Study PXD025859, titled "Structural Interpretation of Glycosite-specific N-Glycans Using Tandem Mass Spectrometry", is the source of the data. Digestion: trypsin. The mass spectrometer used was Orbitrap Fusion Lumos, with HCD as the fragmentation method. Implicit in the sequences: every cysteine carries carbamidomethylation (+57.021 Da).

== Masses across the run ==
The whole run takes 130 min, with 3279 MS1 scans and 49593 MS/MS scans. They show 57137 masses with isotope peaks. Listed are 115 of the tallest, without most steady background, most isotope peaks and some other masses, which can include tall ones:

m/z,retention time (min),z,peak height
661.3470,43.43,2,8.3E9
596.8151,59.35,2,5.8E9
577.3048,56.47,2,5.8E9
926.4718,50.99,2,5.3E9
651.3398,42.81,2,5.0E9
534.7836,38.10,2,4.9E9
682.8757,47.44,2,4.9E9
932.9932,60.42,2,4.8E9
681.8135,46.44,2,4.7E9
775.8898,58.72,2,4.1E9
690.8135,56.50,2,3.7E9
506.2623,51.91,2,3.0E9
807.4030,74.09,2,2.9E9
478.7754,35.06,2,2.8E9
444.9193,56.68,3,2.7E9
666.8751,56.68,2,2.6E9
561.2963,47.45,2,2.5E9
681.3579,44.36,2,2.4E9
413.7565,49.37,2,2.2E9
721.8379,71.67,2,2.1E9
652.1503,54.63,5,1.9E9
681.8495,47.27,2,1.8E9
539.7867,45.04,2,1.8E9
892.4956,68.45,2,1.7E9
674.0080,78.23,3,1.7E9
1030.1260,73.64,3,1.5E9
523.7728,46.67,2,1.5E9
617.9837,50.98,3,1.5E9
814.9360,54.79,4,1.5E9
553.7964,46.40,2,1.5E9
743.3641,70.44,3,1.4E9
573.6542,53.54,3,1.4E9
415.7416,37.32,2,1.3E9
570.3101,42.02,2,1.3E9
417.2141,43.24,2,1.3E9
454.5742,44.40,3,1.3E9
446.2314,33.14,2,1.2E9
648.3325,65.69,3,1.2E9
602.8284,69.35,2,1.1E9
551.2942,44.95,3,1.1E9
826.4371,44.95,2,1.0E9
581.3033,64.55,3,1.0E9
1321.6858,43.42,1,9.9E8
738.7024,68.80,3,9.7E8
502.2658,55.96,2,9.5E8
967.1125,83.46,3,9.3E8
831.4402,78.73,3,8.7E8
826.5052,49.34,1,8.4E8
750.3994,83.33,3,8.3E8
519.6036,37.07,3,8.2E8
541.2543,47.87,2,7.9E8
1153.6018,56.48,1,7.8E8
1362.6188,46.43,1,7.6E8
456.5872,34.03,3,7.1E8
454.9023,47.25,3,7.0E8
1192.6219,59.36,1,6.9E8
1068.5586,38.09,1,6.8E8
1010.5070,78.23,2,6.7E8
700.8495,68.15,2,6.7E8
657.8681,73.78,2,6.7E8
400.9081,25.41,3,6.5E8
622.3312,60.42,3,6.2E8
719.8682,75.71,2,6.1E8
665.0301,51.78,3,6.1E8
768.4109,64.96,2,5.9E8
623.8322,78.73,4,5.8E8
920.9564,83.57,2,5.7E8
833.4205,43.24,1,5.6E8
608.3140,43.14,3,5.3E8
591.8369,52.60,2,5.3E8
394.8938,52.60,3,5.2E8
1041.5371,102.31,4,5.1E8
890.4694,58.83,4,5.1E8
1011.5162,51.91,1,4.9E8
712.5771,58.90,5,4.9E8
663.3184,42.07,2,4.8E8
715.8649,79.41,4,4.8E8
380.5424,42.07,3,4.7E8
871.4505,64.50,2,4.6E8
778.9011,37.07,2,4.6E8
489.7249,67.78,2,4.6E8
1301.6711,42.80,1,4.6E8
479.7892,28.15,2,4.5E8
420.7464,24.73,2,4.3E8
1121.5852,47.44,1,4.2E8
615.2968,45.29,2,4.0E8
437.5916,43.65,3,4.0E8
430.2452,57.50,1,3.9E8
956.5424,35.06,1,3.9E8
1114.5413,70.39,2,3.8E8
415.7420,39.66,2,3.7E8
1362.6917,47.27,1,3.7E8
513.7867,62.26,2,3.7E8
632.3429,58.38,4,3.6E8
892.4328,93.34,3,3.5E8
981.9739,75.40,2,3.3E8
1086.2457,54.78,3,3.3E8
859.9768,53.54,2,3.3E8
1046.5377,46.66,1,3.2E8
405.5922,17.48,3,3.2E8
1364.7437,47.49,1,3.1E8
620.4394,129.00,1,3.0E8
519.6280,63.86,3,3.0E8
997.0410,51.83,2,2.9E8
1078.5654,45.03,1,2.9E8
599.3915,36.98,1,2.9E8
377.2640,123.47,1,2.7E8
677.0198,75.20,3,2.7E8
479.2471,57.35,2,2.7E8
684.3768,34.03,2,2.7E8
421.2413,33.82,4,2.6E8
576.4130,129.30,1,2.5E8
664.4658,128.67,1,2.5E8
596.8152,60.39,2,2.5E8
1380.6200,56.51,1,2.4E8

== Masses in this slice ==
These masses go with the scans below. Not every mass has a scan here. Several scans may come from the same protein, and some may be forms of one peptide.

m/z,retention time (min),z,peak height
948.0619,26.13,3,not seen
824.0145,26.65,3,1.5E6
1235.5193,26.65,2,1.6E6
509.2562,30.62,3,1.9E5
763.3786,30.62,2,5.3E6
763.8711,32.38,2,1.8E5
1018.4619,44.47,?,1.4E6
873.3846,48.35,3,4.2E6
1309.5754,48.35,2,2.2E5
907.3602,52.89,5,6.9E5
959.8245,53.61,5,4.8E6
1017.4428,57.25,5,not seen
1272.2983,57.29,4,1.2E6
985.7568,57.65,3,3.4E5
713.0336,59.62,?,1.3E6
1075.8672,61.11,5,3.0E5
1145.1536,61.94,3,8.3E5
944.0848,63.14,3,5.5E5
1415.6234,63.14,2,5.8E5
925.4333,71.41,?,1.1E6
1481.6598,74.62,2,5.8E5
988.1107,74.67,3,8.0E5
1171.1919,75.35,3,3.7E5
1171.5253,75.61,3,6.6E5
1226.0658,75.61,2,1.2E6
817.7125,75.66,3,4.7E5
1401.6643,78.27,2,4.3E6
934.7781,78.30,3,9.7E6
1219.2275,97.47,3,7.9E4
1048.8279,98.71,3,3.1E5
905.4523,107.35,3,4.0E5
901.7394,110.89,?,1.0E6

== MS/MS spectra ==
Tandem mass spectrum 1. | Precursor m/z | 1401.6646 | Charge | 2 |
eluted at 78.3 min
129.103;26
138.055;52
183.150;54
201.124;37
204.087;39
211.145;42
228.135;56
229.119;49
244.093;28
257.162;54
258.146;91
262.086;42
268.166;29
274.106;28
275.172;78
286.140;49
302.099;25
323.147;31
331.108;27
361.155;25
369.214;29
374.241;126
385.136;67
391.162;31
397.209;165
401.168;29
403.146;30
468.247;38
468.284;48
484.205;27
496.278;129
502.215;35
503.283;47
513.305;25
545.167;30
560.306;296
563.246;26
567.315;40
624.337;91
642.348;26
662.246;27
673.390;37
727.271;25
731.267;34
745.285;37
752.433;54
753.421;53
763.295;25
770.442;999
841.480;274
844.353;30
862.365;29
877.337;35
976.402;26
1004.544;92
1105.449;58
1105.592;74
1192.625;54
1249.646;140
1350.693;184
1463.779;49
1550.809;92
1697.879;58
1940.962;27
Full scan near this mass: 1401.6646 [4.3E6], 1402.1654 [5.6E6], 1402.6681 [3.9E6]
Explained peaks:
  275.17 y2
  374.24 y3
  503.28 y4
  560.31 y5
  673.39 y6
  770.44 y7
  841.48 y8
  1004.54 y9
  1105.59 y10
  1192.63 y11
  1249.65 y12
  1350.69 y13
  1463.78 y14
  1550.81 y15
  1697.88 y16
  1940.96 y18
  229.12 b2
  286.14 b3
  401.17 b4
  502.22 b5
  662.25 b6
  862.37 b8
  976.40 b9
  1105.45 b10
  129.10 y1-18
  257.16 y2-18
  752.43 y7-18
  753.42 y7-17
  484.21 b5-18
  731.27 b7-18
  844.35 b8-18
  201.12 a2
  258.15 a3
  183.15 internal PI-28
  211.15 internal PI
  228.14 internal LN
  244.09 internal NE
  262.09 internal TC
  268.17 internal PIG
  274.11 internal GDT
  302.10 internal EGD
  361.16 internal CSL
  391.16 internal NEF
  397.21 internal PIGE
  403.15 internal EGDT
  496.28 internal PIGEV
  624.34 internal PIGEVQ
Plausible peptides:
* VEGDTCSLNEFSITGSTYAPIGEVQK (confidence 0.99)
From: Sarcoplasmic/endoplasmic reticulum calcium ATPase 2 (Atp2a2, O55143)

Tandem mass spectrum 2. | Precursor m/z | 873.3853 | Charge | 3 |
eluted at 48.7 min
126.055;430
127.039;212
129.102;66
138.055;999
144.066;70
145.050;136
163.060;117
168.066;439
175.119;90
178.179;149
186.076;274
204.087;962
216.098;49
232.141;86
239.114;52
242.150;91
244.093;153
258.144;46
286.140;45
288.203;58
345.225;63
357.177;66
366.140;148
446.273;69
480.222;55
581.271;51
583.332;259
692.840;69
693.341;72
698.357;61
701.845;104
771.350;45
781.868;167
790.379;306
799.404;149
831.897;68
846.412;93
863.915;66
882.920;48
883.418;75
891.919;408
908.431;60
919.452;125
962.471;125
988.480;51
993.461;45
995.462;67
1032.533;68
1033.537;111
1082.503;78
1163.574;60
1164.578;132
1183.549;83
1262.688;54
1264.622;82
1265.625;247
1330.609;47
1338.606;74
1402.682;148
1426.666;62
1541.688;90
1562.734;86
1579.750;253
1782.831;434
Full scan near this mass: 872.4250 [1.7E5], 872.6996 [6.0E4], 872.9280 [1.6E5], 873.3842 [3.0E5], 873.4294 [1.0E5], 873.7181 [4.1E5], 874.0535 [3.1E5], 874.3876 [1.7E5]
Explained peaks:
  175.12 y1
  232.14 y2
  345.23 y3
  446.27 y4
  583.33 y5
  698.36 y6
  799.40 y7
  962.47 y8
  1338.61 y11
  242.15 b2
  357.18 b3
  1330.61 b11-18
  138.06 HexNAc fragment oxonium
  144.07 HexNAc fragment oxonium
  168.07 HexNAc-2H2O oxonium
  186.08 HexNAc-H2O oxonium
  204.09 HexNAc oxonium
  366.14 HexHexNAc oxonium
  790.38 Y0^2
  891.92 Y1^2
  993.46 Y2^2
  1579.75 Y0
  1782.83 Y1
  216.10 internal QD-28
  239.11 internal HT
  244.09 internal QD
Plausible peptides:
* IQDFN(HexNAc2Hex3Fuc1)YTDHTLGR (confidence 0.90)
From: Gamma-aminobutyric acid type B receptor subunit 2 (Gabbr2, Q80T41)

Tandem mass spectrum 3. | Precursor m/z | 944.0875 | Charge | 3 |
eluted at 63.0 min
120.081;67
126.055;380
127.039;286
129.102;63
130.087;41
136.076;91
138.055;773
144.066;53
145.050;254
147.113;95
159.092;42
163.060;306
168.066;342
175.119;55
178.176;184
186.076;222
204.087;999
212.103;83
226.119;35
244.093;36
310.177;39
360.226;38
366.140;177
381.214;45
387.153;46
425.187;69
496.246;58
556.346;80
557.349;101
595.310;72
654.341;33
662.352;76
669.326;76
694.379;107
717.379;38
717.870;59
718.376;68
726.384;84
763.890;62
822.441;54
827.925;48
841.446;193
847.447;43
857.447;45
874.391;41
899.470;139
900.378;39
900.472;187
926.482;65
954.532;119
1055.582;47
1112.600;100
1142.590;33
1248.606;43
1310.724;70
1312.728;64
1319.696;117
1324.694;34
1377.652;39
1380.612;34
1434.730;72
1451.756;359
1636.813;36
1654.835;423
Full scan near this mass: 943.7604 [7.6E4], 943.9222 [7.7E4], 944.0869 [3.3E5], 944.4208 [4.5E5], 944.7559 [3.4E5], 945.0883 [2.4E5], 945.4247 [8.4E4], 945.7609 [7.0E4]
Explained peaks:
  147.11 y1
  310.18 y2
  381.21 y3
  496.25 y4
  595.31 y5
  694.38 y6
  841.45 y7
  954.53 y8
  1055.58 y9
  1112.60 y10
  662.35 y12^2
  226.12 b3
  857.45 b9
  1142.59 b12
  129.10 y1-18
  130.09 y1-17
  138.06 HexNAc fragment oxonium
  144.07 HexNAc fragment oxonium
  168.07 HexNAc-2H2O oxonium
  186.08 HexNAc-H2O oxonium
  204.09 HexNAc oxonium
  366.14 HexHexNAc oxonium
  726.38 Y0^2
  827.93 Y1^2
  1451.76 Y0
  1654.84 Y1
  212.10 internal PN
  120.08 F immonium
  136.08 Y immonium
Plausible peptides:
* AGPN(HexNAc2Hex6)GTLFVVDAYK (confidence 0.90)
From: Adipocyte plasma membrane-associated protein (Apmap, Q9D7N9)

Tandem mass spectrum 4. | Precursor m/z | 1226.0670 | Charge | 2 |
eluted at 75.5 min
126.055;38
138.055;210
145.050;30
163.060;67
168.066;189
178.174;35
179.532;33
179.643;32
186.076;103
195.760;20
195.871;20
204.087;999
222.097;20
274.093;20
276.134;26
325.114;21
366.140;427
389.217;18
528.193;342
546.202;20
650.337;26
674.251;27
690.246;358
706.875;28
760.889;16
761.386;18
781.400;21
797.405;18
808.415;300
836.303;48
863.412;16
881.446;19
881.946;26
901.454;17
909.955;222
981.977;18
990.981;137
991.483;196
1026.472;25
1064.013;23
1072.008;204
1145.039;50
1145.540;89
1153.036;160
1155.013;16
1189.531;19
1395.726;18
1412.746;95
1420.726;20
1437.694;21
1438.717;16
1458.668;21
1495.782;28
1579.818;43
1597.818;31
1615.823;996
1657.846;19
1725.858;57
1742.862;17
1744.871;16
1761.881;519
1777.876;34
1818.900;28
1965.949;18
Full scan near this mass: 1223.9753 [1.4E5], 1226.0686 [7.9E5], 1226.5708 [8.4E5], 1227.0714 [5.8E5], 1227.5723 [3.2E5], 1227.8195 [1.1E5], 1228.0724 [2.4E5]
Explained peaks:
  650.34 y6
  797.41 y7
  276.13 b2
  389.22 b3
  138.06 HexNAc fragment oxonium
  168.07 HexNAc-2H2O oxonium
  186.08 HexNAc-H2O oxonium
  204.09 HexNAc oxonium
  366.14 HexHexNAc oxonium
  528.19 Hex2HexNAc oxonium
  706.88 Y0^2
  808.42 Y1^2
  881.45 Y1+Fuc^2
  909.96 Y2^2
  990.98 Y3^2
  1072.01 Y4^2
  1153.04 Y5^2
  1412.75 Y0
  1615.82 Y1
  1761.88 Y1+Fuc
  1818.90 Y2
  881.95 Y1+Fuc^2 isotope
  991.48 Y3^2 isotope
Plausible peptides:
* FQLLN(HexNAc2Hex3Fuc1)FSSSELK (confidence 0.90)
From: Cell adhesion molecule 1 (Cadm1, Q8R5M8)

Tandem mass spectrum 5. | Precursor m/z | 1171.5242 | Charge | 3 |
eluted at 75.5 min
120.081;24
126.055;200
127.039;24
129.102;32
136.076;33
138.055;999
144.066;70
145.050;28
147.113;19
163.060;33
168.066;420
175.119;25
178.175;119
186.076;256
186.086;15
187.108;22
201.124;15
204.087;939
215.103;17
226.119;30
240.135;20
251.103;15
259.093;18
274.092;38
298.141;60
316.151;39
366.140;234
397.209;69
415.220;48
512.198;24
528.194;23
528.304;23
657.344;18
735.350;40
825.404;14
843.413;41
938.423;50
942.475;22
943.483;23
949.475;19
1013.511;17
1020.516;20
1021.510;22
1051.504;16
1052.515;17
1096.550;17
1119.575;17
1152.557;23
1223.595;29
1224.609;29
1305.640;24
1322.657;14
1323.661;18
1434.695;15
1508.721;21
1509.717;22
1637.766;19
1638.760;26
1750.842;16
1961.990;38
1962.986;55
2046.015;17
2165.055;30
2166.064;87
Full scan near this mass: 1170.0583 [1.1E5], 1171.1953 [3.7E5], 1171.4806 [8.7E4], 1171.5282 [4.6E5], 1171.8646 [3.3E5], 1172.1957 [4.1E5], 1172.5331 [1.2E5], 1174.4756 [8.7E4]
Explained peaks:
  147.11 y1
  735.35 y6
  949.48 y8
  1020.52 y9
  1119.58 y10
  1305.64 y12
  1434.70 y13
  215.10 b2
  316.15 b3
  415.22 b4
  528.30 b5
  657.34 b6
  843.41 b8
  942.48 b9
  1013.51 b10
  129.10 y1-18
  298.14 b3-18
  397.21 b4-18
  825.40 b8-18
  1096.55 b11-18
  187.11 a2
  138.06 HexNAc fragment oxonium
  144.07 HexNAc fragment oxonium
  168.07 HexNAc-2H2O oxonium
  186.08 HexNAc-H2O oxonium
  204.09 HexNAc oxonium
  366.14 HexHexNAc oxonium
  512.20 HexHexNAcFuc oxonium
  528.19 Hex2HexNAc oxonium
  1961.99 Y0
  2165.06 Y1
  201.12 internal VT
  943.48 b9 isotope
  1021.51 y9 isotope
  1962.99 Y0 isotope
Plausible peptides:
* DVTVIEGEVATISCQVNK with an N-glycan of about 1550 Da, composition not settled, taking the precursor as the M+1 isotope peak (confidence 0.90)
From: Cell adhesion molecule 1 (Cadm1, Q8R5M8)

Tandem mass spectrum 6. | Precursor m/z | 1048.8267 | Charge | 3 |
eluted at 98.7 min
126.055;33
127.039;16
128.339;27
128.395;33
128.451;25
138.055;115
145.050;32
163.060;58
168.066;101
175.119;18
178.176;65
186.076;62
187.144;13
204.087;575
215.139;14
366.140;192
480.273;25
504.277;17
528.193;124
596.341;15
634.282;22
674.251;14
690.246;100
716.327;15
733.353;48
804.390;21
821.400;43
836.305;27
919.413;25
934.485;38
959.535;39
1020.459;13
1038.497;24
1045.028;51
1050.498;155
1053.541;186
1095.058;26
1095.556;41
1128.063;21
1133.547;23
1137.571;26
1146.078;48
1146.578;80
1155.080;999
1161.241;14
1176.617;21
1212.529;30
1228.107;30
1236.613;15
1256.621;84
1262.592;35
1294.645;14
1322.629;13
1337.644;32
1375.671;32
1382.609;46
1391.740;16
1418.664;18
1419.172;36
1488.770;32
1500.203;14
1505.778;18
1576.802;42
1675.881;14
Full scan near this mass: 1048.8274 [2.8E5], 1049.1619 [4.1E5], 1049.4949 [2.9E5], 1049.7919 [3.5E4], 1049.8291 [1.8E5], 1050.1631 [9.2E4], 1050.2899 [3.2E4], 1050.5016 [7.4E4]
Explained peaks:
  175.12 y1
  504.28 y4
  634.28 b6
  733.35 b7
  804.39 b8
  919.41 b9
  1020.46 b10
  1133.55 b11
  1262.59 b12
  1375.67 b13
  1488.77 b14
  716.33 b7-17
  138.06 HexNAc fragment oxonium
  168.07 HexNAc-2H2O oxonium
  186.08 HexNAc-H2O oxonium
  204.09 HexNAc oxonium
  366.14 HexHexNAc oxonium
  528.19 Hex2HexNAc oxonium
  1053.54 Y0^2
  1155.08 Y1^2
  1228.11 Y1+Fuc^2
  1256.62 Y2^2
  1337.64 Y3^2
  1418.66 Y4^2
  187.14 internal TL-28
  215.14 internal TL
  1419.17 Y4^2 isotope
Plausible peptides:
* VGEYNAVADTLEIIN(HexNAc2Hex3Fuc1)DTIR (confidence 0.90)
From: Gamma-aminobutyric acid type B receptor subunit 2 (Gabbr2, Q80T41)

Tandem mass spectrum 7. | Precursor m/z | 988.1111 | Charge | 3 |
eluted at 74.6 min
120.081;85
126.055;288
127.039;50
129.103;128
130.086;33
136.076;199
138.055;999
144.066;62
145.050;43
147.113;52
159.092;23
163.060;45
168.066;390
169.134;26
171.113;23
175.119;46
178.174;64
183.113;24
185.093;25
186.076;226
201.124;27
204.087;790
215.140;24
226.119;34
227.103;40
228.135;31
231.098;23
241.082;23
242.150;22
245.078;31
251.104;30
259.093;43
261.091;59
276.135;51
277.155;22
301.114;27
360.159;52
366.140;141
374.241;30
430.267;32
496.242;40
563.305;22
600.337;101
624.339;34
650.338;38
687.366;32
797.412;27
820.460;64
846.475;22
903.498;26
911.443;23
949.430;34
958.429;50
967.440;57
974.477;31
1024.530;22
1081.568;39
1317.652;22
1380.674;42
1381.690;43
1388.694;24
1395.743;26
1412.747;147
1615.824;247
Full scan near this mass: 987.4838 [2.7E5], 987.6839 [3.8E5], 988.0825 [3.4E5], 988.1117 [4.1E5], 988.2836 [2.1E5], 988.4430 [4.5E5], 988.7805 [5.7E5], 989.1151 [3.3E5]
Explained peaks:
  147.11 y1
  563.31 y5
  650.34 y6
  797.41 y7
  911.44 y8
  276.14 b2
  129.10 y1-18
  130.09 y1-17
  624.34 y11-18^2
  138.06 HexNAc fragment oxonium
  144.07 HexNAc fragment oxonium
  168.07 HexNAc-2H2O oxonium
  186.08 HexNAc-H2O oxonium
  204.09 HexNAc oxonium
  366.14 HexHexNAc oxonium
  1412.75 Y0
  1615.82 Y1
  228.14 internal LN
  242.15 internal QL
  120.08 F immonium
Plausible peptides:
* FQLLNFSSSELK plus an N-glycan near 1550 Da; its composition is open (confidence 0.90)
From: Cell adhesion molecule 1 (Cadm1, Q8R5M8)

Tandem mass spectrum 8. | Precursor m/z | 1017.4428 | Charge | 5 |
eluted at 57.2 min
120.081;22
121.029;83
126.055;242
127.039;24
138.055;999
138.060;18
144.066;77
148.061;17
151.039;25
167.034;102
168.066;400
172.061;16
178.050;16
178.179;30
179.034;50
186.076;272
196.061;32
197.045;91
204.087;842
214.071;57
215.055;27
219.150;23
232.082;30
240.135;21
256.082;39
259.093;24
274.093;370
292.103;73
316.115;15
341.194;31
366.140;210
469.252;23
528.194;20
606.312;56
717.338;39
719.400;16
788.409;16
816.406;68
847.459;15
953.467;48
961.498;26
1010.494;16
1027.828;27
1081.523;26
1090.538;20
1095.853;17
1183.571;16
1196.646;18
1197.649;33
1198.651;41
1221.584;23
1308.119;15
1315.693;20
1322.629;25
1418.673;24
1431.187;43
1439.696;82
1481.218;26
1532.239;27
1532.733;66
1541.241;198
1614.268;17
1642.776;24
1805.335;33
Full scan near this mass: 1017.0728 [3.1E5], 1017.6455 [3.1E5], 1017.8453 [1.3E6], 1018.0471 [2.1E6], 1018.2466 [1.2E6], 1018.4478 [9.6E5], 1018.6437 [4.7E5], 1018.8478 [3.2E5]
Explained peaks:
  341.19 y3
  469.25 y4
  606.31 y5
  719.40 y6
  847.46 y7
  961.50 y8
  1090.54 y9
  1221.58 y10
  1322.63 y11
  717.34 b6
  816.41 b7
  953.47 b8
  1010.49 b9
  1081.52 b10
  1308.12 y23-17^2
  219.15 a2
  788.41 a7
  138.06 HexNAc fragment oxonium
  144.07 HexNAc fragment oxonium
  168.07 HexNAc-2H2O oxonium
  186.08 HexNAc-H2O oxonium
  204.09 HexNAc oxonium
  274.09 NeuAc-H2O oxonium
  292.10 NeuAc oxonium
  366.14 HexHexNAc oxonium
  528.19 Hex2HexNAc oxonium
  1027.83 Y1^3
  1439.70 Y0^2
  1541.24 Y1^2
  1642.78 Y2^2
  120.08 F immonium
Plausible peptides:
* VFFGEHVHGATINFTMENQIHQHGK carrying about 2205 Da of N-glycan of unsettled composition (confidence 0.90)
From: Synaptic vesicle glycoprotein 2B (Sv2b, Q8BG39)

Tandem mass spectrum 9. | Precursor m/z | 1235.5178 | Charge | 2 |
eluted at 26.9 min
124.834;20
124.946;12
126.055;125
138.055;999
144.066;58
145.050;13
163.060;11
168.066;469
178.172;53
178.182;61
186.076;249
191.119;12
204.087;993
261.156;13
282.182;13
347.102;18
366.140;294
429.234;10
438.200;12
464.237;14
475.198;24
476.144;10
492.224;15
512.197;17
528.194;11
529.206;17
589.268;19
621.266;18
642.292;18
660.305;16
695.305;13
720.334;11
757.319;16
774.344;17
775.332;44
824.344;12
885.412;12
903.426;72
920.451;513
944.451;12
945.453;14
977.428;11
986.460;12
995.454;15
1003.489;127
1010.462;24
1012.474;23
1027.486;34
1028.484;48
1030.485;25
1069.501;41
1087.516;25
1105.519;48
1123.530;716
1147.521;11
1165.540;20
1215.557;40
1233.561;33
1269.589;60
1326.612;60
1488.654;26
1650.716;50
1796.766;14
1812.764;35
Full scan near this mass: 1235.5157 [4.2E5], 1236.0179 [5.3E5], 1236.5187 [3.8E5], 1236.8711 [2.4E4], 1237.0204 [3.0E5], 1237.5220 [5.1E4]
Explained peaks:
  261.16 y2
  492.22 y4
  621.27 y5
  720.33 y6
  429.23 b4
  589.27 b5
  660.31 b6
  774.34 b7
  475.20 y4-17
  282.18 b3-18
  642.29 b6-18
  757.32 b7-17
  138.06 HexNAc fragment oxonium
  144.07 HexNAc fragment oxonium
  168.07 HexNAc-2H2O oxonium
  186.08 HexNAc-H2O oxonium
  204.09 HexNAc oxonium
  366.14 HexHexNAc oxonium
  512.20 HexHexNAcFuc oxonium
  528.19 Hex2HexNAc oxonium
  920.45 Y0
  1123.53 Y1
  1269.59 Y1+Fuc
  1326.61 Y2
  1488.65 Y3
  1650.72 Y4
  1812.76 Y5
Plausible peptides:
* LSVECANK with an N-glycan of about 1550 Da, composition not settled (confidence 0.90)
From: Synaptophysin (Syp, Q62277)

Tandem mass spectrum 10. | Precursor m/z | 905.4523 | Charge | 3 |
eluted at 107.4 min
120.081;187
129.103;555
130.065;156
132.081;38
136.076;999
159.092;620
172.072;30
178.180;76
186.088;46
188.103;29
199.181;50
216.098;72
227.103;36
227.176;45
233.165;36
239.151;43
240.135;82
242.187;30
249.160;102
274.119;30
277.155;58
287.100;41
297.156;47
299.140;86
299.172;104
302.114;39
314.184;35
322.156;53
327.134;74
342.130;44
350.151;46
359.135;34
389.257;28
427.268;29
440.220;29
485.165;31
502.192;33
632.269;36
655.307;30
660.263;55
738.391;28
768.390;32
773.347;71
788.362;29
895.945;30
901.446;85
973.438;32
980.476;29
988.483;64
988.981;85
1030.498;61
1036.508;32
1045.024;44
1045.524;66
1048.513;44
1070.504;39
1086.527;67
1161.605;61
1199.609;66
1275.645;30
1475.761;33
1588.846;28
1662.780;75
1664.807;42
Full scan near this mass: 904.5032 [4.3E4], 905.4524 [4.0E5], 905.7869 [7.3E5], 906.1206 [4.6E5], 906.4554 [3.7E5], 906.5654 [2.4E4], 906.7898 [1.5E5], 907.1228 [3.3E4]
Explained peaks:
  973.44 y17^2
  314.18 b3
  427.27 b4
  1475.76 b13
  738.39 b13^2
  1588.85 b14
  129.10 y1-18
  297.16 b3-17
  988.48 b18-18^2
  988.98 b18-17^2
Plausible peptides:
* KNAIVRSLPS(ph)VETLGCTSVICSDK (confidence 0.20)
* KNAIVRSLPSVET(ph)LGCTSVICSDK (confidence 0.10)
* KNAIVRS(ph)LPSVETLGCTSVICSDK (confidence 0.05)
The peaks do not settle the modification site.
From: Sarcoplasmic/endoplasmic reticulum calcium ATPase 2 (Atp2a2, O55143) (or a close relative), if the peptide is right

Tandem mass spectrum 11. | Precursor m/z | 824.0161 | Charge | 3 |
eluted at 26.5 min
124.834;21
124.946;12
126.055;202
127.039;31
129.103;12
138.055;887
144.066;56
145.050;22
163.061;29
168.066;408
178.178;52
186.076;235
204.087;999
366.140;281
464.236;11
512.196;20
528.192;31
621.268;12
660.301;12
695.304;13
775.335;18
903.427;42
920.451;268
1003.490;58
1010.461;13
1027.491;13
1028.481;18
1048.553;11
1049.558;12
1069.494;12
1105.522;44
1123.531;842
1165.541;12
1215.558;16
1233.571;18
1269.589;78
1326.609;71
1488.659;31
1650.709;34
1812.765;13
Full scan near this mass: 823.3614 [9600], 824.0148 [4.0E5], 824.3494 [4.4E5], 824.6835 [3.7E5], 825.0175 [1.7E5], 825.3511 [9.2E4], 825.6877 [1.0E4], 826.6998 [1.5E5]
Explained peaks:
  621.27 y5
  660.30 b6
  129.10 y1-18
  138.06 HexNAc fragment oxonium
  144.07 HexNAc fragment oxonium
  168.07 HexNAc-2H2O oxonium
  186.08 HexNAc-H2O oxonium
  204.09 HexNAc oxonium
  366.14 HexHexNAc oxonium
  512.20 HexHexNAcFuc oxonium
  528.19 Hex2HexNAc oxonium
  920.45 Y0
  1123.53 Y1
  1269.59 Y1+Fuc
  1326.61 Y2
  1488.66 Y3
  1650.71 Y4
  1812.77 Y5
Plausible peptides:
* LSVECANK carrying about 1550 Da of N-glycan of unsettled composition (confidence 0.90)
From: Synaptophysin (Syp, Q62277)

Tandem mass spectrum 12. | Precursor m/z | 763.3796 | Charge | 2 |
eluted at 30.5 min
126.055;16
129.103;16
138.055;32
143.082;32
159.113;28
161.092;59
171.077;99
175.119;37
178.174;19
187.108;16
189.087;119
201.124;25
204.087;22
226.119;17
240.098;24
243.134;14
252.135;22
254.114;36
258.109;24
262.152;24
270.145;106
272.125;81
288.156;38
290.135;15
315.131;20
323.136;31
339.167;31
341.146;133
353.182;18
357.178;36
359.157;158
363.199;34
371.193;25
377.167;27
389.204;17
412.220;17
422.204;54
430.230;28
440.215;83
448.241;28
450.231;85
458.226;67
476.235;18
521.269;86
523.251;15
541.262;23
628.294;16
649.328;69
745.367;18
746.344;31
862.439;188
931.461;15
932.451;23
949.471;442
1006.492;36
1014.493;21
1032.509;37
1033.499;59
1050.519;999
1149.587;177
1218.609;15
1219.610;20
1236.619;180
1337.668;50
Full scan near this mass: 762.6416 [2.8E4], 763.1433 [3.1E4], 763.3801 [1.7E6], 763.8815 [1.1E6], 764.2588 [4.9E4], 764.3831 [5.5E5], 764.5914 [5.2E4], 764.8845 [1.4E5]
Explained peaks:
  175.12 y1
  262.15 y2
  363.20 y3
  450.23 y4
  521.27 y5
  649.33 y6
  862.44 y8
  949.47 y9
  1050.52 y10
  1149.59 y11
  1236.62 y12
  1337.67 y13
  189.09 b2
  290.14 b3
  377.17 b4
  476.24 b5
  746.34 y7-17
  931.46 y9-18
  932.45 y9-17
  1032.51 y10-18
  1033.50 y10-17
  1218.61 y12-18
  171.08 b2-18
  272.13 b3-18
  359.16 b4-18
  458.23 b5-18
  745.37 b8-18
  161.09 a2
  448.24 a5
  159.11 internal SV-28
  187.11 internal SV
  201.12 internal VT
  270.15 internal TSV-18
  288.16 internal TSV
  389.20 internal TSVT
  1219.61 y12-18 isotope
Plausible peptides:
* TSTSVTSVNQASTSR (confidence 0.99)
From: Gamma-aminobutyric acid type B receptor subunit 2 (Gabbr2, Q80T41)

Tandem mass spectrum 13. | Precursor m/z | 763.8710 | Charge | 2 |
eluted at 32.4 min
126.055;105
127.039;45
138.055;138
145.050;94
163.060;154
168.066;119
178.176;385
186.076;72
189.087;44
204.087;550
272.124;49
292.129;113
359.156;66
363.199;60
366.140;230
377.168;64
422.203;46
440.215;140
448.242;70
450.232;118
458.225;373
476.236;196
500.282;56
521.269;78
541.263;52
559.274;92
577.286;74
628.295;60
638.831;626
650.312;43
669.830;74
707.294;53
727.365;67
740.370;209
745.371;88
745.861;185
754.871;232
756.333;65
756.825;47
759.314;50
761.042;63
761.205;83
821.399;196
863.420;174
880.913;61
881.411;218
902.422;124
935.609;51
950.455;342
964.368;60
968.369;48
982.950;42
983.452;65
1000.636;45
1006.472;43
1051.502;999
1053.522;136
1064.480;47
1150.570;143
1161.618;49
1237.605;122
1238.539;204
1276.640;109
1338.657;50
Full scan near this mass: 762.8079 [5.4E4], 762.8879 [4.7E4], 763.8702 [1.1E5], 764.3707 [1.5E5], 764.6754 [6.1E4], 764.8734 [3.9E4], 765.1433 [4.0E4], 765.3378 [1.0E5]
Against scan 12, the neutral mass is about 0.98 Da heavier. Shared peaks include that scan's b2, b4, b5, y3, y4 and y5. Shifted by that mass: scan 12's y6 to 650.31, y8 to 863.42, y9 to 950.46, y10 to 1051.50, y11 to 1150.57.
Explained peaks:
  363.20 y3
  450.23 y4
  521.27 y5
  650.31 y6
  863.42 y8
  950.46 y9
  1051.50 y10
  1150.57 y11
  1237.61 y12
  1338.66 y13
  669.83 y13^2
  189.09 b2
  377.17 b4
  476.24 b5
  577.29 b6
  1006.47 b10
  272.12 b3-18
  359.16 b4-18
  458.23 b5-18
  559.27 b6-18
  745.37 b8-18
  448.24 a5
  754.87 parent-18^2
Plausible peptides:
* TSTSVTSVNQ(deam)ASTSR (confidence 0.95)
From: Gamma-aminobutyric acid type B receptor subunit 2 (Gabbr2, Q80T41)

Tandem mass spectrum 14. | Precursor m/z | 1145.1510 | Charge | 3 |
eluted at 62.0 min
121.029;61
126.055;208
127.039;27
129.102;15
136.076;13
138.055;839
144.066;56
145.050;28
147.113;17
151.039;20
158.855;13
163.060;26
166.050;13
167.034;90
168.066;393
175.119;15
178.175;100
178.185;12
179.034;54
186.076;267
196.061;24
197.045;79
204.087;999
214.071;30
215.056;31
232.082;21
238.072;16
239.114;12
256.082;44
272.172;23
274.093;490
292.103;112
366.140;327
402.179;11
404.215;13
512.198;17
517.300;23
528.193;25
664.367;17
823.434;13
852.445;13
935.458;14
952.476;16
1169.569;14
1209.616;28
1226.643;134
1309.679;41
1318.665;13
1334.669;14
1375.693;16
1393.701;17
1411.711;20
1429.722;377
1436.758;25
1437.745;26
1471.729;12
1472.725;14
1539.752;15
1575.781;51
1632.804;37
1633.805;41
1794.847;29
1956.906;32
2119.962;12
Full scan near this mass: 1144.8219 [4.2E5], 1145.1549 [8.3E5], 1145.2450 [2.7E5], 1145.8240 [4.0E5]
Explained peaks:
  147.11 y1
  404.22 y3
  517.30 y4
  664.37 y5
  852.45 y7
  823.43 b7
  952.48 b8
  129.10 y1-18
  935.46 b8-17
  138.06 HexNAc fragment oxonium
  144.07 HexNAc fragment oxonium
  168.07 HexNAc-2H2O oxonium
  186.08 HexNAc-H2O oxonium
  204.09 HexNAc oxonium
  274.09 NeuAc-H2O oxonium
  292.10 NeuAc oxonium
  366.14 HexHexNAc oxonium
  512.20 HexHexNAcFuc oxonium
  528.19 Hex2HexNAc oxonium
  1226.64 Y0
  1429.72 Y1
  1575.78 Y1+Fuc
  1632.80 Y2
  1794.85 Y3
  1956.91 Y4
  1633.81 Y2 isotope
Plausible peptides:
* FINSTFLEQK carrying about 2206 Da of N-glycan of unsettled composition, taking the precursor as the M+1 isotope peak (confidence 0.90)
From: Synaptic vesicle glycoprotein 2B (Sv2b, Q8BG39)

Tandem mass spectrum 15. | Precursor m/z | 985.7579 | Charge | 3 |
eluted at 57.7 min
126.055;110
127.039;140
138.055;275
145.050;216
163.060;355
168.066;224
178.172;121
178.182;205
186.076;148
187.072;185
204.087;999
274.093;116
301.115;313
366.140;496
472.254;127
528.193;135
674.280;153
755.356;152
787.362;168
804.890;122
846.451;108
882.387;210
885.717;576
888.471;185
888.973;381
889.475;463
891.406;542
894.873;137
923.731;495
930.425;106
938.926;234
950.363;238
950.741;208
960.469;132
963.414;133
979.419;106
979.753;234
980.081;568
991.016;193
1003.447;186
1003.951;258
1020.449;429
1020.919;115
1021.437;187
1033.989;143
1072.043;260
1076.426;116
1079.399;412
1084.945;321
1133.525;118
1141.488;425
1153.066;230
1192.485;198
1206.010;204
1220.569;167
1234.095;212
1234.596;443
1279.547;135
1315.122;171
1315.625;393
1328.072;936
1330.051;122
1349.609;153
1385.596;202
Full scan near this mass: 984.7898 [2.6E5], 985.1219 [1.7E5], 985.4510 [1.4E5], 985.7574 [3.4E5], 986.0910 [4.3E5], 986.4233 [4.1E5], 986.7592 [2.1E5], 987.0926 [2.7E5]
Explained peaks:
  950.36 y8
  1079.40 y9
  1192.49 y10
  894.87 y15^2
  963.41 y16^2
  1020.92 y17^2
  1084.95 y18^2
  1141.49 y19^2
  1206.01 y20^2
  1279.55 y21^2
  1328.07 y22^2
  885.72 y22^3
  923.73 y23^3
  187.07 b2
  301.12 b3
  674.28 b6
  787.36 b7
  882.39 b15^2
  938.93 b16^2
  1003.45 b17^2
  1076.43 y18-17^2
  979.75 parent-18^3
  980.08 parent-17^3
  1003.95 b17^2 isotope
Plausible peptides:
* GENPFEIQDHPQDQQIEGDEEDEEK (confidence 0.99)
From: DBIRD complex subunit ZNF326 (Znf326, O88291)
Probable co-eluting peptide: HVIAEQEVMETNQVESIEPSENETSK [z=3] - y8 891.41, y9 1020.45, y10 1133.53, y11 1220.57, y12 1349.61

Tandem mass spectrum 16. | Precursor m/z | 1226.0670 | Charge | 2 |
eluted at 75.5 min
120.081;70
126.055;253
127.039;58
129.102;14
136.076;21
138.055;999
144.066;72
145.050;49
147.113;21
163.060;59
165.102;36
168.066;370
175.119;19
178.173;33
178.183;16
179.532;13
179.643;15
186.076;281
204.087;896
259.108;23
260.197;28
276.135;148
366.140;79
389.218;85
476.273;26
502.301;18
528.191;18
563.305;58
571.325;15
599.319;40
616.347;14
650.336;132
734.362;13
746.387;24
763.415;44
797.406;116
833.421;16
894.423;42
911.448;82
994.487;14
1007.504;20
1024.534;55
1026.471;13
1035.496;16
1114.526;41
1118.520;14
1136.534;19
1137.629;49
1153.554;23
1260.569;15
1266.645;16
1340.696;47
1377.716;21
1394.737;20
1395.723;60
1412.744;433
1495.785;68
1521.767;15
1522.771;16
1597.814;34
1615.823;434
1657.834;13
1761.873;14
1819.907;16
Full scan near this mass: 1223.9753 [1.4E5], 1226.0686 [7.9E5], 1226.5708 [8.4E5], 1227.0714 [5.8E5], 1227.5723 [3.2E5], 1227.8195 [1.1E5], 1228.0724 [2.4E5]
Explained peaks:
  147.11 y1
  260.20 y2
  476.27 y4
  563.31 y5
  650.34 y6
  797.41 y7
  911.45 y8
  1024.53 y9
  276.14 b2
  389.22 b3
  502.30 b4
  616.35 b5
  763.42 b6
  1153.55 b10
  1266.65 b11
  129.10 y1-18
  894.42 y8-17
  1007.50 y9-17
  259.11 b2-17
  599.32 b5-17
  746.39 b6-17
  833.42 b7-17
  1136.53 b10-17
  138.06 HexNAc fragment oxonium
  144.07 HexNAc fragment oxonium
  168.07 HexNAc-2H2O oxonium
  186.08 HexNAc-H2O oxonium
  204.09 HexNAc oxonium
  366.14 HexHexNAc oxonium
  528.19 Hex2HexNAc oxonium
  1412.74 Y0
  1615.82 Y1
  1761.87 Y1+Fuc
  120.08 F immonium
Plausible peptides:
* FQLLN(HexNAc2Hex3Fuc1)FSSSELK (confidence 0.90)
From: Cell adhesion molecule 1 (Cadm1, Q8R5M8)

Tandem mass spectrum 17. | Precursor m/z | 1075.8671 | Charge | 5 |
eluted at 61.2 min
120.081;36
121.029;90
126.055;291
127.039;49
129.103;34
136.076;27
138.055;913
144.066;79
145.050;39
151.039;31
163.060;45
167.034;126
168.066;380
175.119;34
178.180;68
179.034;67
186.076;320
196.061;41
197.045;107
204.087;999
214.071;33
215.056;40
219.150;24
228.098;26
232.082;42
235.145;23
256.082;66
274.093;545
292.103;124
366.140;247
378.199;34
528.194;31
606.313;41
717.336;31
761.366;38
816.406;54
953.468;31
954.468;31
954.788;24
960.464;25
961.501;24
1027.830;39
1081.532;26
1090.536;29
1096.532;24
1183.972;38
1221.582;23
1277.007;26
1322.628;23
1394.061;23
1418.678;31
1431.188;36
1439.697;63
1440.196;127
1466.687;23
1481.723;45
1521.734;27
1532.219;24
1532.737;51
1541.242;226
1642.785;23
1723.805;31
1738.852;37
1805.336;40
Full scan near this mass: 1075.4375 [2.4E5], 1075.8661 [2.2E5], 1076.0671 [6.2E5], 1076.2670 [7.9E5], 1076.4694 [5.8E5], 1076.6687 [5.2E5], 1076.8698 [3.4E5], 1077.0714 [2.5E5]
Explained peaks:
  606.31 y5
  961.50 y8
  1090.54 y9
  1221.58 y10
  1322.63 y11
  717.34 b6
  816.41 b7
  953.47 b8
  1081.53 b10
  129.10 y1-18
  954.47 y17-18^2
  219.15 a2
  138.06 HexNAc fragment oxonium
  144.07 HexNAc fragment oxonium
  168.07 HexNAc-2H2O oxonium
  186.08 HexNAc-H2O oxonium
  204.09 HexNAc oxonium
  366.14 HexHexNAc oxonium
  528.19 Hex2HexNAc oxonium
  1027.83 Y1^3
  1439.70 Y0^2
  1541.24 Y1^2
  1642.79 Y2^2
  1723.81 Y3^2
  120.08 F immonium
  1440.20 Y0^2 isotope
Plausible peptides:
* VFFGEHVHGATINFTMENQIHQHGK plus an N-glycan near 2497 Da; its composition is open (confidence 0.90)
From: Synaptic vesicle glycoprotein 2B (Sv2b, Q8BG39)

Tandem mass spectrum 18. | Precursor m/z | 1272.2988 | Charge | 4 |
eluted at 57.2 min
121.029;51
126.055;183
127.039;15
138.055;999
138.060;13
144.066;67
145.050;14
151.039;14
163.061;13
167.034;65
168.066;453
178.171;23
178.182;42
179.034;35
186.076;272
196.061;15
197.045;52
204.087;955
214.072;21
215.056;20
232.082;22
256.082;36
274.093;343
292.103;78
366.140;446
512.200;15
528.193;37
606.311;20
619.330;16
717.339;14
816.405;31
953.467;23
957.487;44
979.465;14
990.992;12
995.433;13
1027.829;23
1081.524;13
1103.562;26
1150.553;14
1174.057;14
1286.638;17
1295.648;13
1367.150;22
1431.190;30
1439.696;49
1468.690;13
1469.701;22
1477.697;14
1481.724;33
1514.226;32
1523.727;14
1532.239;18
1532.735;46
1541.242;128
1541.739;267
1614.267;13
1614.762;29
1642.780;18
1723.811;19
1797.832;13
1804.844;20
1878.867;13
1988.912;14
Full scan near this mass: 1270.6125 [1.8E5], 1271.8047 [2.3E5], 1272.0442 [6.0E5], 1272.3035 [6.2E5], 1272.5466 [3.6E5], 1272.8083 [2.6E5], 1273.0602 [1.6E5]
Explained peaks:
  606.31 y5
  1469.70 y12
  717.34 b6
  816.41 b7
  953.47 b8
  1081.52 b10
  1295.65 b12
  138.06 HexNAc fragment oxonium
  144.07 HexNAc fragment oxonium
  168.07 HexNAc-2H2O oxonium
  186.08 HexNAc-H2O oxonium
  204.09 HexNAc oxonium
  274.09 NeuAc-H2O oxonium
  292.10 NeuAc oxonium
  366.14 HexHexNAc oxonium
  512.20 HexHexNAcFuc oxonium
  528.19 Hex2HexNAc oxonium
  1027.83 Y1^3
  1439.70 Y0^2
  1541.24 Y1^2
  1614.27 Y1+Fuc^2
  1642.78 Y2^2
  1723.81 Y3^2
  1804.84 Y4^2
  1541.74 Y1^2 isotope
  1614.76 Y1+Fuc^2 isotope
Plausible peptides:
* VFFGEHVHGATINFTMENQIHQHGK plus an N-glycan near 2206 Da; its composition is open, taking the precursor as the M+2 isotope peak (confidence 0.90)
From: Synaptic vesicle glycoprotein 2B (Sv2b, Q8BG39)

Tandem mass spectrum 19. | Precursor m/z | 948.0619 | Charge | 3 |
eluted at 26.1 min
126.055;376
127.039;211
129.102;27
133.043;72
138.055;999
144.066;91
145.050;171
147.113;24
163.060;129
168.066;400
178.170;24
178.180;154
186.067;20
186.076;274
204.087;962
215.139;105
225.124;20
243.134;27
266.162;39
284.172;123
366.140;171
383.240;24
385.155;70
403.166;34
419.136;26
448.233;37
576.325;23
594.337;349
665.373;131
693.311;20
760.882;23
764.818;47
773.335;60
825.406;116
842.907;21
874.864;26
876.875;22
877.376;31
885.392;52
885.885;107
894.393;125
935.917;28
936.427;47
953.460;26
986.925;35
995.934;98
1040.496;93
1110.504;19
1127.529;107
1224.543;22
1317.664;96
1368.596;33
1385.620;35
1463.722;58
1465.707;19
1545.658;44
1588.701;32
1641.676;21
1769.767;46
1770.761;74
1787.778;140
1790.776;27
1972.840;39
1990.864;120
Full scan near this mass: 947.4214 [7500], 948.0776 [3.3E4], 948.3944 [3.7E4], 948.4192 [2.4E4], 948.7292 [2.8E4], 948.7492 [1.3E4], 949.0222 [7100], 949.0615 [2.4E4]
Explained peaks:
  147.11 y1
  284.17 y2
  383.24 y3
  594.34 y5
  665.37 y6
  825.41 y7
  953.46 y8
  1040.50 y9
  1127.53 y10
  1385.62 y13
  693.31 y13^2
  1545.66 y14
  773.34 y14^2
  243.13 b2
  403.17 b3
  1641.68 b15
  129.10 y1-18
  266.16 y2-18
  1110.50 y10-17
  1224.54 y11-17
  1368.60 y13-17
  764.82 y14-17^2
  225.12 b2-18
  385.16 b3-18
  215.14 a2
  138.06 HexNAc fragment oxonium
  144.07 HexNAc fragment oxonium
  168.07 HexNAc-2H2O oxonium
  186.08 HexNAc-H2O oxonium
  204.09 HexNAc oxonium
  366.14 HexHexNAc oxonium
  894.39 Y0^2
  995.93 Y1^2
  1787.78 Y0
  1990.86 Y1
  419.14 internal CSGN
  448.23 internal PNVH
  133.04 C(cam) immonium
Plausible peptides:
* EICSGNSSQCAPNVHK plus an N-glycan near 1054 Da; its composition is open (confidence 0.90)
From: Disintegrin and metalloproteinase domain-containing protein 22 (Adam22, Q9R1V6)

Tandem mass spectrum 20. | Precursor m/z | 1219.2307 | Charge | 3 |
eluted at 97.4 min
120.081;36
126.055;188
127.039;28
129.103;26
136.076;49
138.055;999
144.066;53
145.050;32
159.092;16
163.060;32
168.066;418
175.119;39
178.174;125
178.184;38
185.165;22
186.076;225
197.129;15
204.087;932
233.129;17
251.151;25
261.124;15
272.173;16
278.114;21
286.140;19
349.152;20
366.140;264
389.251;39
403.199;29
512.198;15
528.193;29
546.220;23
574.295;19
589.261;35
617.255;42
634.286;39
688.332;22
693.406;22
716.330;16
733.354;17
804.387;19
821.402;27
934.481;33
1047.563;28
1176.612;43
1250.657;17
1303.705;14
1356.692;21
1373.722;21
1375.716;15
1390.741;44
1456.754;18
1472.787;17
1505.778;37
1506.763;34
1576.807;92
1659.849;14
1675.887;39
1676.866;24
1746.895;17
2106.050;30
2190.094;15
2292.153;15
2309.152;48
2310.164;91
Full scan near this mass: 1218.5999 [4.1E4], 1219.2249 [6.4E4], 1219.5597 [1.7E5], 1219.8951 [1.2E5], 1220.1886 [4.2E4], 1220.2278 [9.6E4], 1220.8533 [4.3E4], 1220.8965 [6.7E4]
Explained peaks:
  175.12 y1
  389.25 y3
  1373.72 y12
  1472.79 y13
  286.14 b3
  634.29 b6
  733.35 b7
  804.39 b8
  1356.69 y12-17
  546.22 b5-17
  617.26 b6-17
  716.33 b7-17
  129.10 a2
  138.06 HexNAc fragment oxonium
  144.07 HexNAc fragment oxonium
  168.07 HexNAc-2H2O oxonium
  186.08 HexNAc-H2O oxonium
  204.09 HexNAc oxonium
  366.14 HexHexNAc oxonium
  512.20 HexHexNAcFuc oxonium
  528.19 Hex2HexNAc oxonium
  2106.05 Y0
  2309.15 Y1
  278.11 internal YN
  349.15 internal YNA
  136.08 Y immonium
  2310.16 Y1 isotope
Plausible peptides:
* VGEYNAVADTLEIINDTIR with an N-glycan of about 1550 Da, composition not settled (confidence 0.90)
From: Gamma-aminobutyric acid type B receptor subunit 2 (Gabbr2, Q80T41)

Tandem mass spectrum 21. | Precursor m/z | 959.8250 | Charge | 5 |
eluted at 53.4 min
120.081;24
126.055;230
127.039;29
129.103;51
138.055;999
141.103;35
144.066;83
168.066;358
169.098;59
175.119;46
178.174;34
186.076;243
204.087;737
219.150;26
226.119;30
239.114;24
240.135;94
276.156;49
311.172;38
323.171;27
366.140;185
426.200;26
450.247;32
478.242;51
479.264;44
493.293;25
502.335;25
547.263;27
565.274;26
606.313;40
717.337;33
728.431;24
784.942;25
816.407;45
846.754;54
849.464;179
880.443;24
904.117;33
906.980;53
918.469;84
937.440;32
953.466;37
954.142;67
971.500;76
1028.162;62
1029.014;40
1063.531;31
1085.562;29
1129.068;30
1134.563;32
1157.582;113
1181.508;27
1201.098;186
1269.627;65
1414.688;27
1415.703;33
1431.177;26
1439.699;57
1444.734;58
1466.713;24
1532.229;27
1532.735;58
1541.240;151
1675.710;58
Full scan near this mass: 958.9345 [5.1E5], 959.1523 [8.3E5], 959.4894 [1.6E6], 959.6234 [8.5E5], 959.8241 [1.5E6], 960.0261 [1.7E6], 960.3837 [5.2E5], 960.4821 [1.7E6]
Explained peaks:
  606.31 y5
  717.34 b6
  816.41 b7
  953.47 b8
  129.10 y1-18
  219.15 a2
  138.06 HexNAc fragment oxonium
  144.07 HexNAc fragment oxonium
  168.07 HexNAc-2H2O oxonium
  186.08 HexNAc-H2O oxonium
  204.09 HexNAc oxonium
  366.14 HexHexNAc oxonium
  1439.70 Y0^2
  1541.24 Y1^2
  120.08 F immonium
Plausible peptides:
* VFFGEHVHGATINFTMENQIHQHGK carrying about 1915 Da of N-glycan of unsettled composition, taking the precursor as the M+2 isotope peak (confidence 0.90)
From: Synaptic vesicle glycoprotein 2B (Sv2b, Q8BG39)

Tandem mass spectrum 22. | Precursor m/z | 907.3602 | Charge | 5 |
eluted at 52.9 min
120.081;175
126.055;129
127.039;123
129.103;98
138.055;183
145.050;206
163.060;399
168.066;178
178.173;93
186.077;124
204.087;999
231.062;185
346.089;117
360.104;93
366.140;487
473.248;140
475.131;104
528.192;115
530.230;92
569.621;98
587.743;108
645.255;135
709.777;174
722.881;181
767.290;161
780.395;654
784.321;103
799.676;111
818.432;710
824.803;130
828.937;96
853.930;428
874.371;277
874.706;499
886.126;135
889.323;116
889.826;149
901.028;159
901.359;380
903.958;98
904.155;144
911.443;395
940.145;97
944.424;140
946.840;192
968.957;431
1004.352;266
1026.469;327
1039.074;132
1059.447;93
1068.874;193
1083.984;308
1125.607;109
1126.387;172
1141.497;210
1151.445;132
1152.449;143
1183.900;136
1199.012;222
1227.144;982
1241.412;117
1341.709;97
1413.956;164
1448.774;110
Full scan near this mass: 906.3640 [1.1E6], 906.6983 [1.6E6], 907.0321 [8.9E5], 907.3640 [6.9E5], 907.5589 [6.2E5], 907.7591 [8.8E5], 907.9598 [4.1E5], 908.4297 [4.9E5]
Explained peaks: none
Plausible peptides: unidentified

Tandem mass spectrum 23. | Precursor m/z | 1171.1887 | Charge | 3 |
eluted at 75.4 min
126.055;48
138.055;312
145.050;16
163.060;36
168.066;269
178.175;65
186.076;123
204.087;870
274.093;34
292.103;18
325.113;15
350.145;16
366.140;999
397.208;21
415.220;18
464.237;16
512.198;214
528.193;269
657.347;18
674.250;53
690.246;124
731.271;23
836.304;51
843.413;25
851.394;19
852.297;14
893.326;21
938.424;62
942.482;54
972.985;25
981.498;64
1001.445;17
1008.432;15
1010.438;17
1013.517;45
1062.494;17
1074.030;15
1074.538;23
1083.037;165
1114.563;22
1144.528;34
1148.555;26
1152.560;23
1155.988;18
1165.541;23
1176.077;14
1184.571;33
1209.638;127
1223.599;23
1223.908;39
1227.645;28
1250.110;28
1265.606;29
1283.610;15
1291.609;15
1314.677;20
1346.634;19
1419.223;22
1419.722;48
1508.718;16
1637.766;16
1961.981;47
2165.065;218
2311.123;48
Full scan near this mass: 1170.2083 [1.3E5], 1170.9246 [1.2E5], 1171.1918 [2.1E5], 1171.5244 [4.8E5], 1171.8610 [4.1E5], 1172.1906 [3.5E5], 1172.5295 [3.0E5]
Explained peaks:
  415.22 b4
  657.35 b6
  843.41 b8
  942.48 b9
  1013.52 b10
  1114.56 b11
  1227.65 b12
  1314.68 b13
  397.21 b4-18
  1209.64 b12-18
  138.06 HexNAc fragment oxonium
  168.07 HexNAc-2H2O oxonium
  186.08 HexNAc-H2O oxonium
  204.09 HexNAc oxonium
  366.14 HexHexNAc oxonium
  512.20 HexHexNAcFuc oxonium
  528.19 Hex2HexNAc oxonium
  981.50 Y0^2
  1083.04 Y1^2
  1184.57 Y2^2
  1265.61 Y3^2
  1346.63 Y4^2
  1961.98 Y0
  2165.07 Y1
  2311.12 Y1+Fuc
Plausible peptides:
* DVTVIEGEVATISCQVNK with an N-glycan of about 1550 Da, composition not settled (confidence 0.90)
From: Cell adhesion molecule 1 (Cadm1, Q8R5M8)

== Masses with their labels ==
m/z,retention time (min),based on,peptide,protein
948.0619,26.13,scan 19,"EICSGNSSQCAPNVHK with an N-glycan of about 1054 Da, composition not settled",Adam22
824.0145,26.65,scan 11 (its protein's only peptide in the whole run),LSVECANK carrying about 1550 Da of N-glycan of unsettled composition,Syp (rests on one peptide)
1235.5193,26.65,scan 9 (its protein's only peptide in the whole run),LSVECANK plus an N-glycan near 1550 Da; its composition is open,Syp (rests on one peptide)
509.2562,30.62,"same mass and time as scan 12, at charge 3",TSTSVTSVNQASTSR,Gabbr2
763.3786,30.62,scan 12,TSTSVTSVNQASTSR,Gabbr2
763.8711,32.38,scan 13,TSTSVTSVNQ(deam)ASTSR,Gabbr2
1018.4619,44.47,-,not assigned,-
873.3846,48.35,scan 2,IQDFN(HexNAc2Hex3Fuc1)YTDHTLGR,Gabbr2
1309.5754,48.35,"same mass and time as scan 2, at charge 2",IQDFN(HexNAc2Hex3Fuc1)YTDHTLGR,Gabbr2
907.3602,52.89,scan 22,not assigned,-
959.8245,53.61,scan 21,"VFFGEHVHGATINFTMENQIHQHGK plus an N-glycan near 1915 Da; its composition is open, taking the precursor as the M+2 isotope peak",Sv2b
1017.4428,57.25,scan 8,"VFFGEHVHGATINFTMENQIHQHGK, glycosylated (about 2205 Da of glycan, composition uncertain)",Sv2b
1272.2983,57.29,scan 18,"VFFGEHVHGATINFTMENQIHQHGK, glycosylated (about 2206 Da of glycan, composition uncertain), taking the precursor as the M+2 isotope peak",Sv2b
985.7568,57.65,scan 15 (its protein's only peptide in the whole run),GENPFEIQDHPQDQQIEGDEEDEEK,Znf326 (rests on one peptide)
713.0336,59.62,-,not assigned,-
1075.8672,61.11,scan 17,VFFGEHVHGATINFTMENQIHQHGK carrying about 2497 Da of N-glycan of unsettled composition,Sv2b
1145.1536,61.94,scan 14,"FINSTFLEQK with an N-glycan of about 2206 Da, composition not settled, taking the precursor as the M+1 isotope peak",Sv2b
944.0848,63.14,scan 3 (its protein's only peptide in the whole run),AGPN(HexNAc2Hex6)GTLFVVDAYK,Apmap (rests on one peptide)
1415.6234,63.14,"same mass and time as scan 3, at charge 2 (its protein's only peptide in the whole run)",AGPN(HexNAc2Hex6)GTLFVVDAYK,Apmap (rests on one peptide)
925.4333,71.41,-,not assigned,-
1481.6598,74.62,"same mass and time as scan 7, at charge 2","FQLLNFSSSELK, glycosylated (about 1550 Da of glycan, composition uncertain)",Cadm1
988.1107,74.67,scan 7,"FQLLNFSSSELK with an N-glycan of about 1550 Da, composition not settled",Cadm1
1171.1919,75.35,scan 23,"DVTVIEGEVATISCQVNK, glycosylated (about 1550 Da of glycan, composition uncertain)",Cadm1
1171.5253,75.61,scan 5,"DVTVIEGEVATISCQVNK with an N-glycan of about 1550 Da, composition not settled, taking the precursor as the M+1 isotope peak",Cadm1
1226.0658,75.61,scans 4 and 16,FQLLN(HexNAc2Hex3Fuc1)FSSSELK,Cadm1
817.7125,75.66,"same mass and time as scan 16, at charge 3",FQLLN(HexNAc2Hex3Fuc1)FSSSELK,Cadm1
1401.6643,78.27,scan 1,VEGDTCSLNEFSITGSTYAPIGEVQK,Atp2a2
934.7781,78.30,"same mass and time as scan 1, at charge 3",VEGDTCSLNEFSITGSTYAPIGEVQK,Atp2a2
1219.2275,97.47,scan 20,"VGEYNAVADTLEIINDTIR with an N-glycan of about 1550 Da, composition not settled",Gabbr2
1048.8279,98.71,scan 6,VGEYNAVADTLEIIN(HexNAc2Hex3Fuc1)DTIR,Gabbr2
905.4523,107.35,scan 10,KNAIVRSLPS(ph)VETLGCTSVICSDK (only a guess),"Atp2a2 (or a close relative), if the peptide is right"
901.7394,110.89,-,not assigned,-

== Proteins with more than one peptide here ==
- Scans 2, 6, 12, 13 and 20: 3 peptides of Gamma-aminobutyric acid type B receptor subunit 2 (Gabbr2, Q80T41). These scans cover residues 384-396, 438-456 and 772-786 of its 940 residues.
- Scans 4, 5, 7, 16 and 23: 2 peptides of Cell adhesion molecule 1 (Cadm1, Q8R5M8). These scans cover residues 54-71 and 100-111 of its 456 residues.
- Scans 8, 14, 17, 18 and 21: 2 peptides of Synaptic vesicle glycoprotein 2B (Sv2b, Q8BG39). These scans cover residues 429-453 and 514-523 of its 683 residues.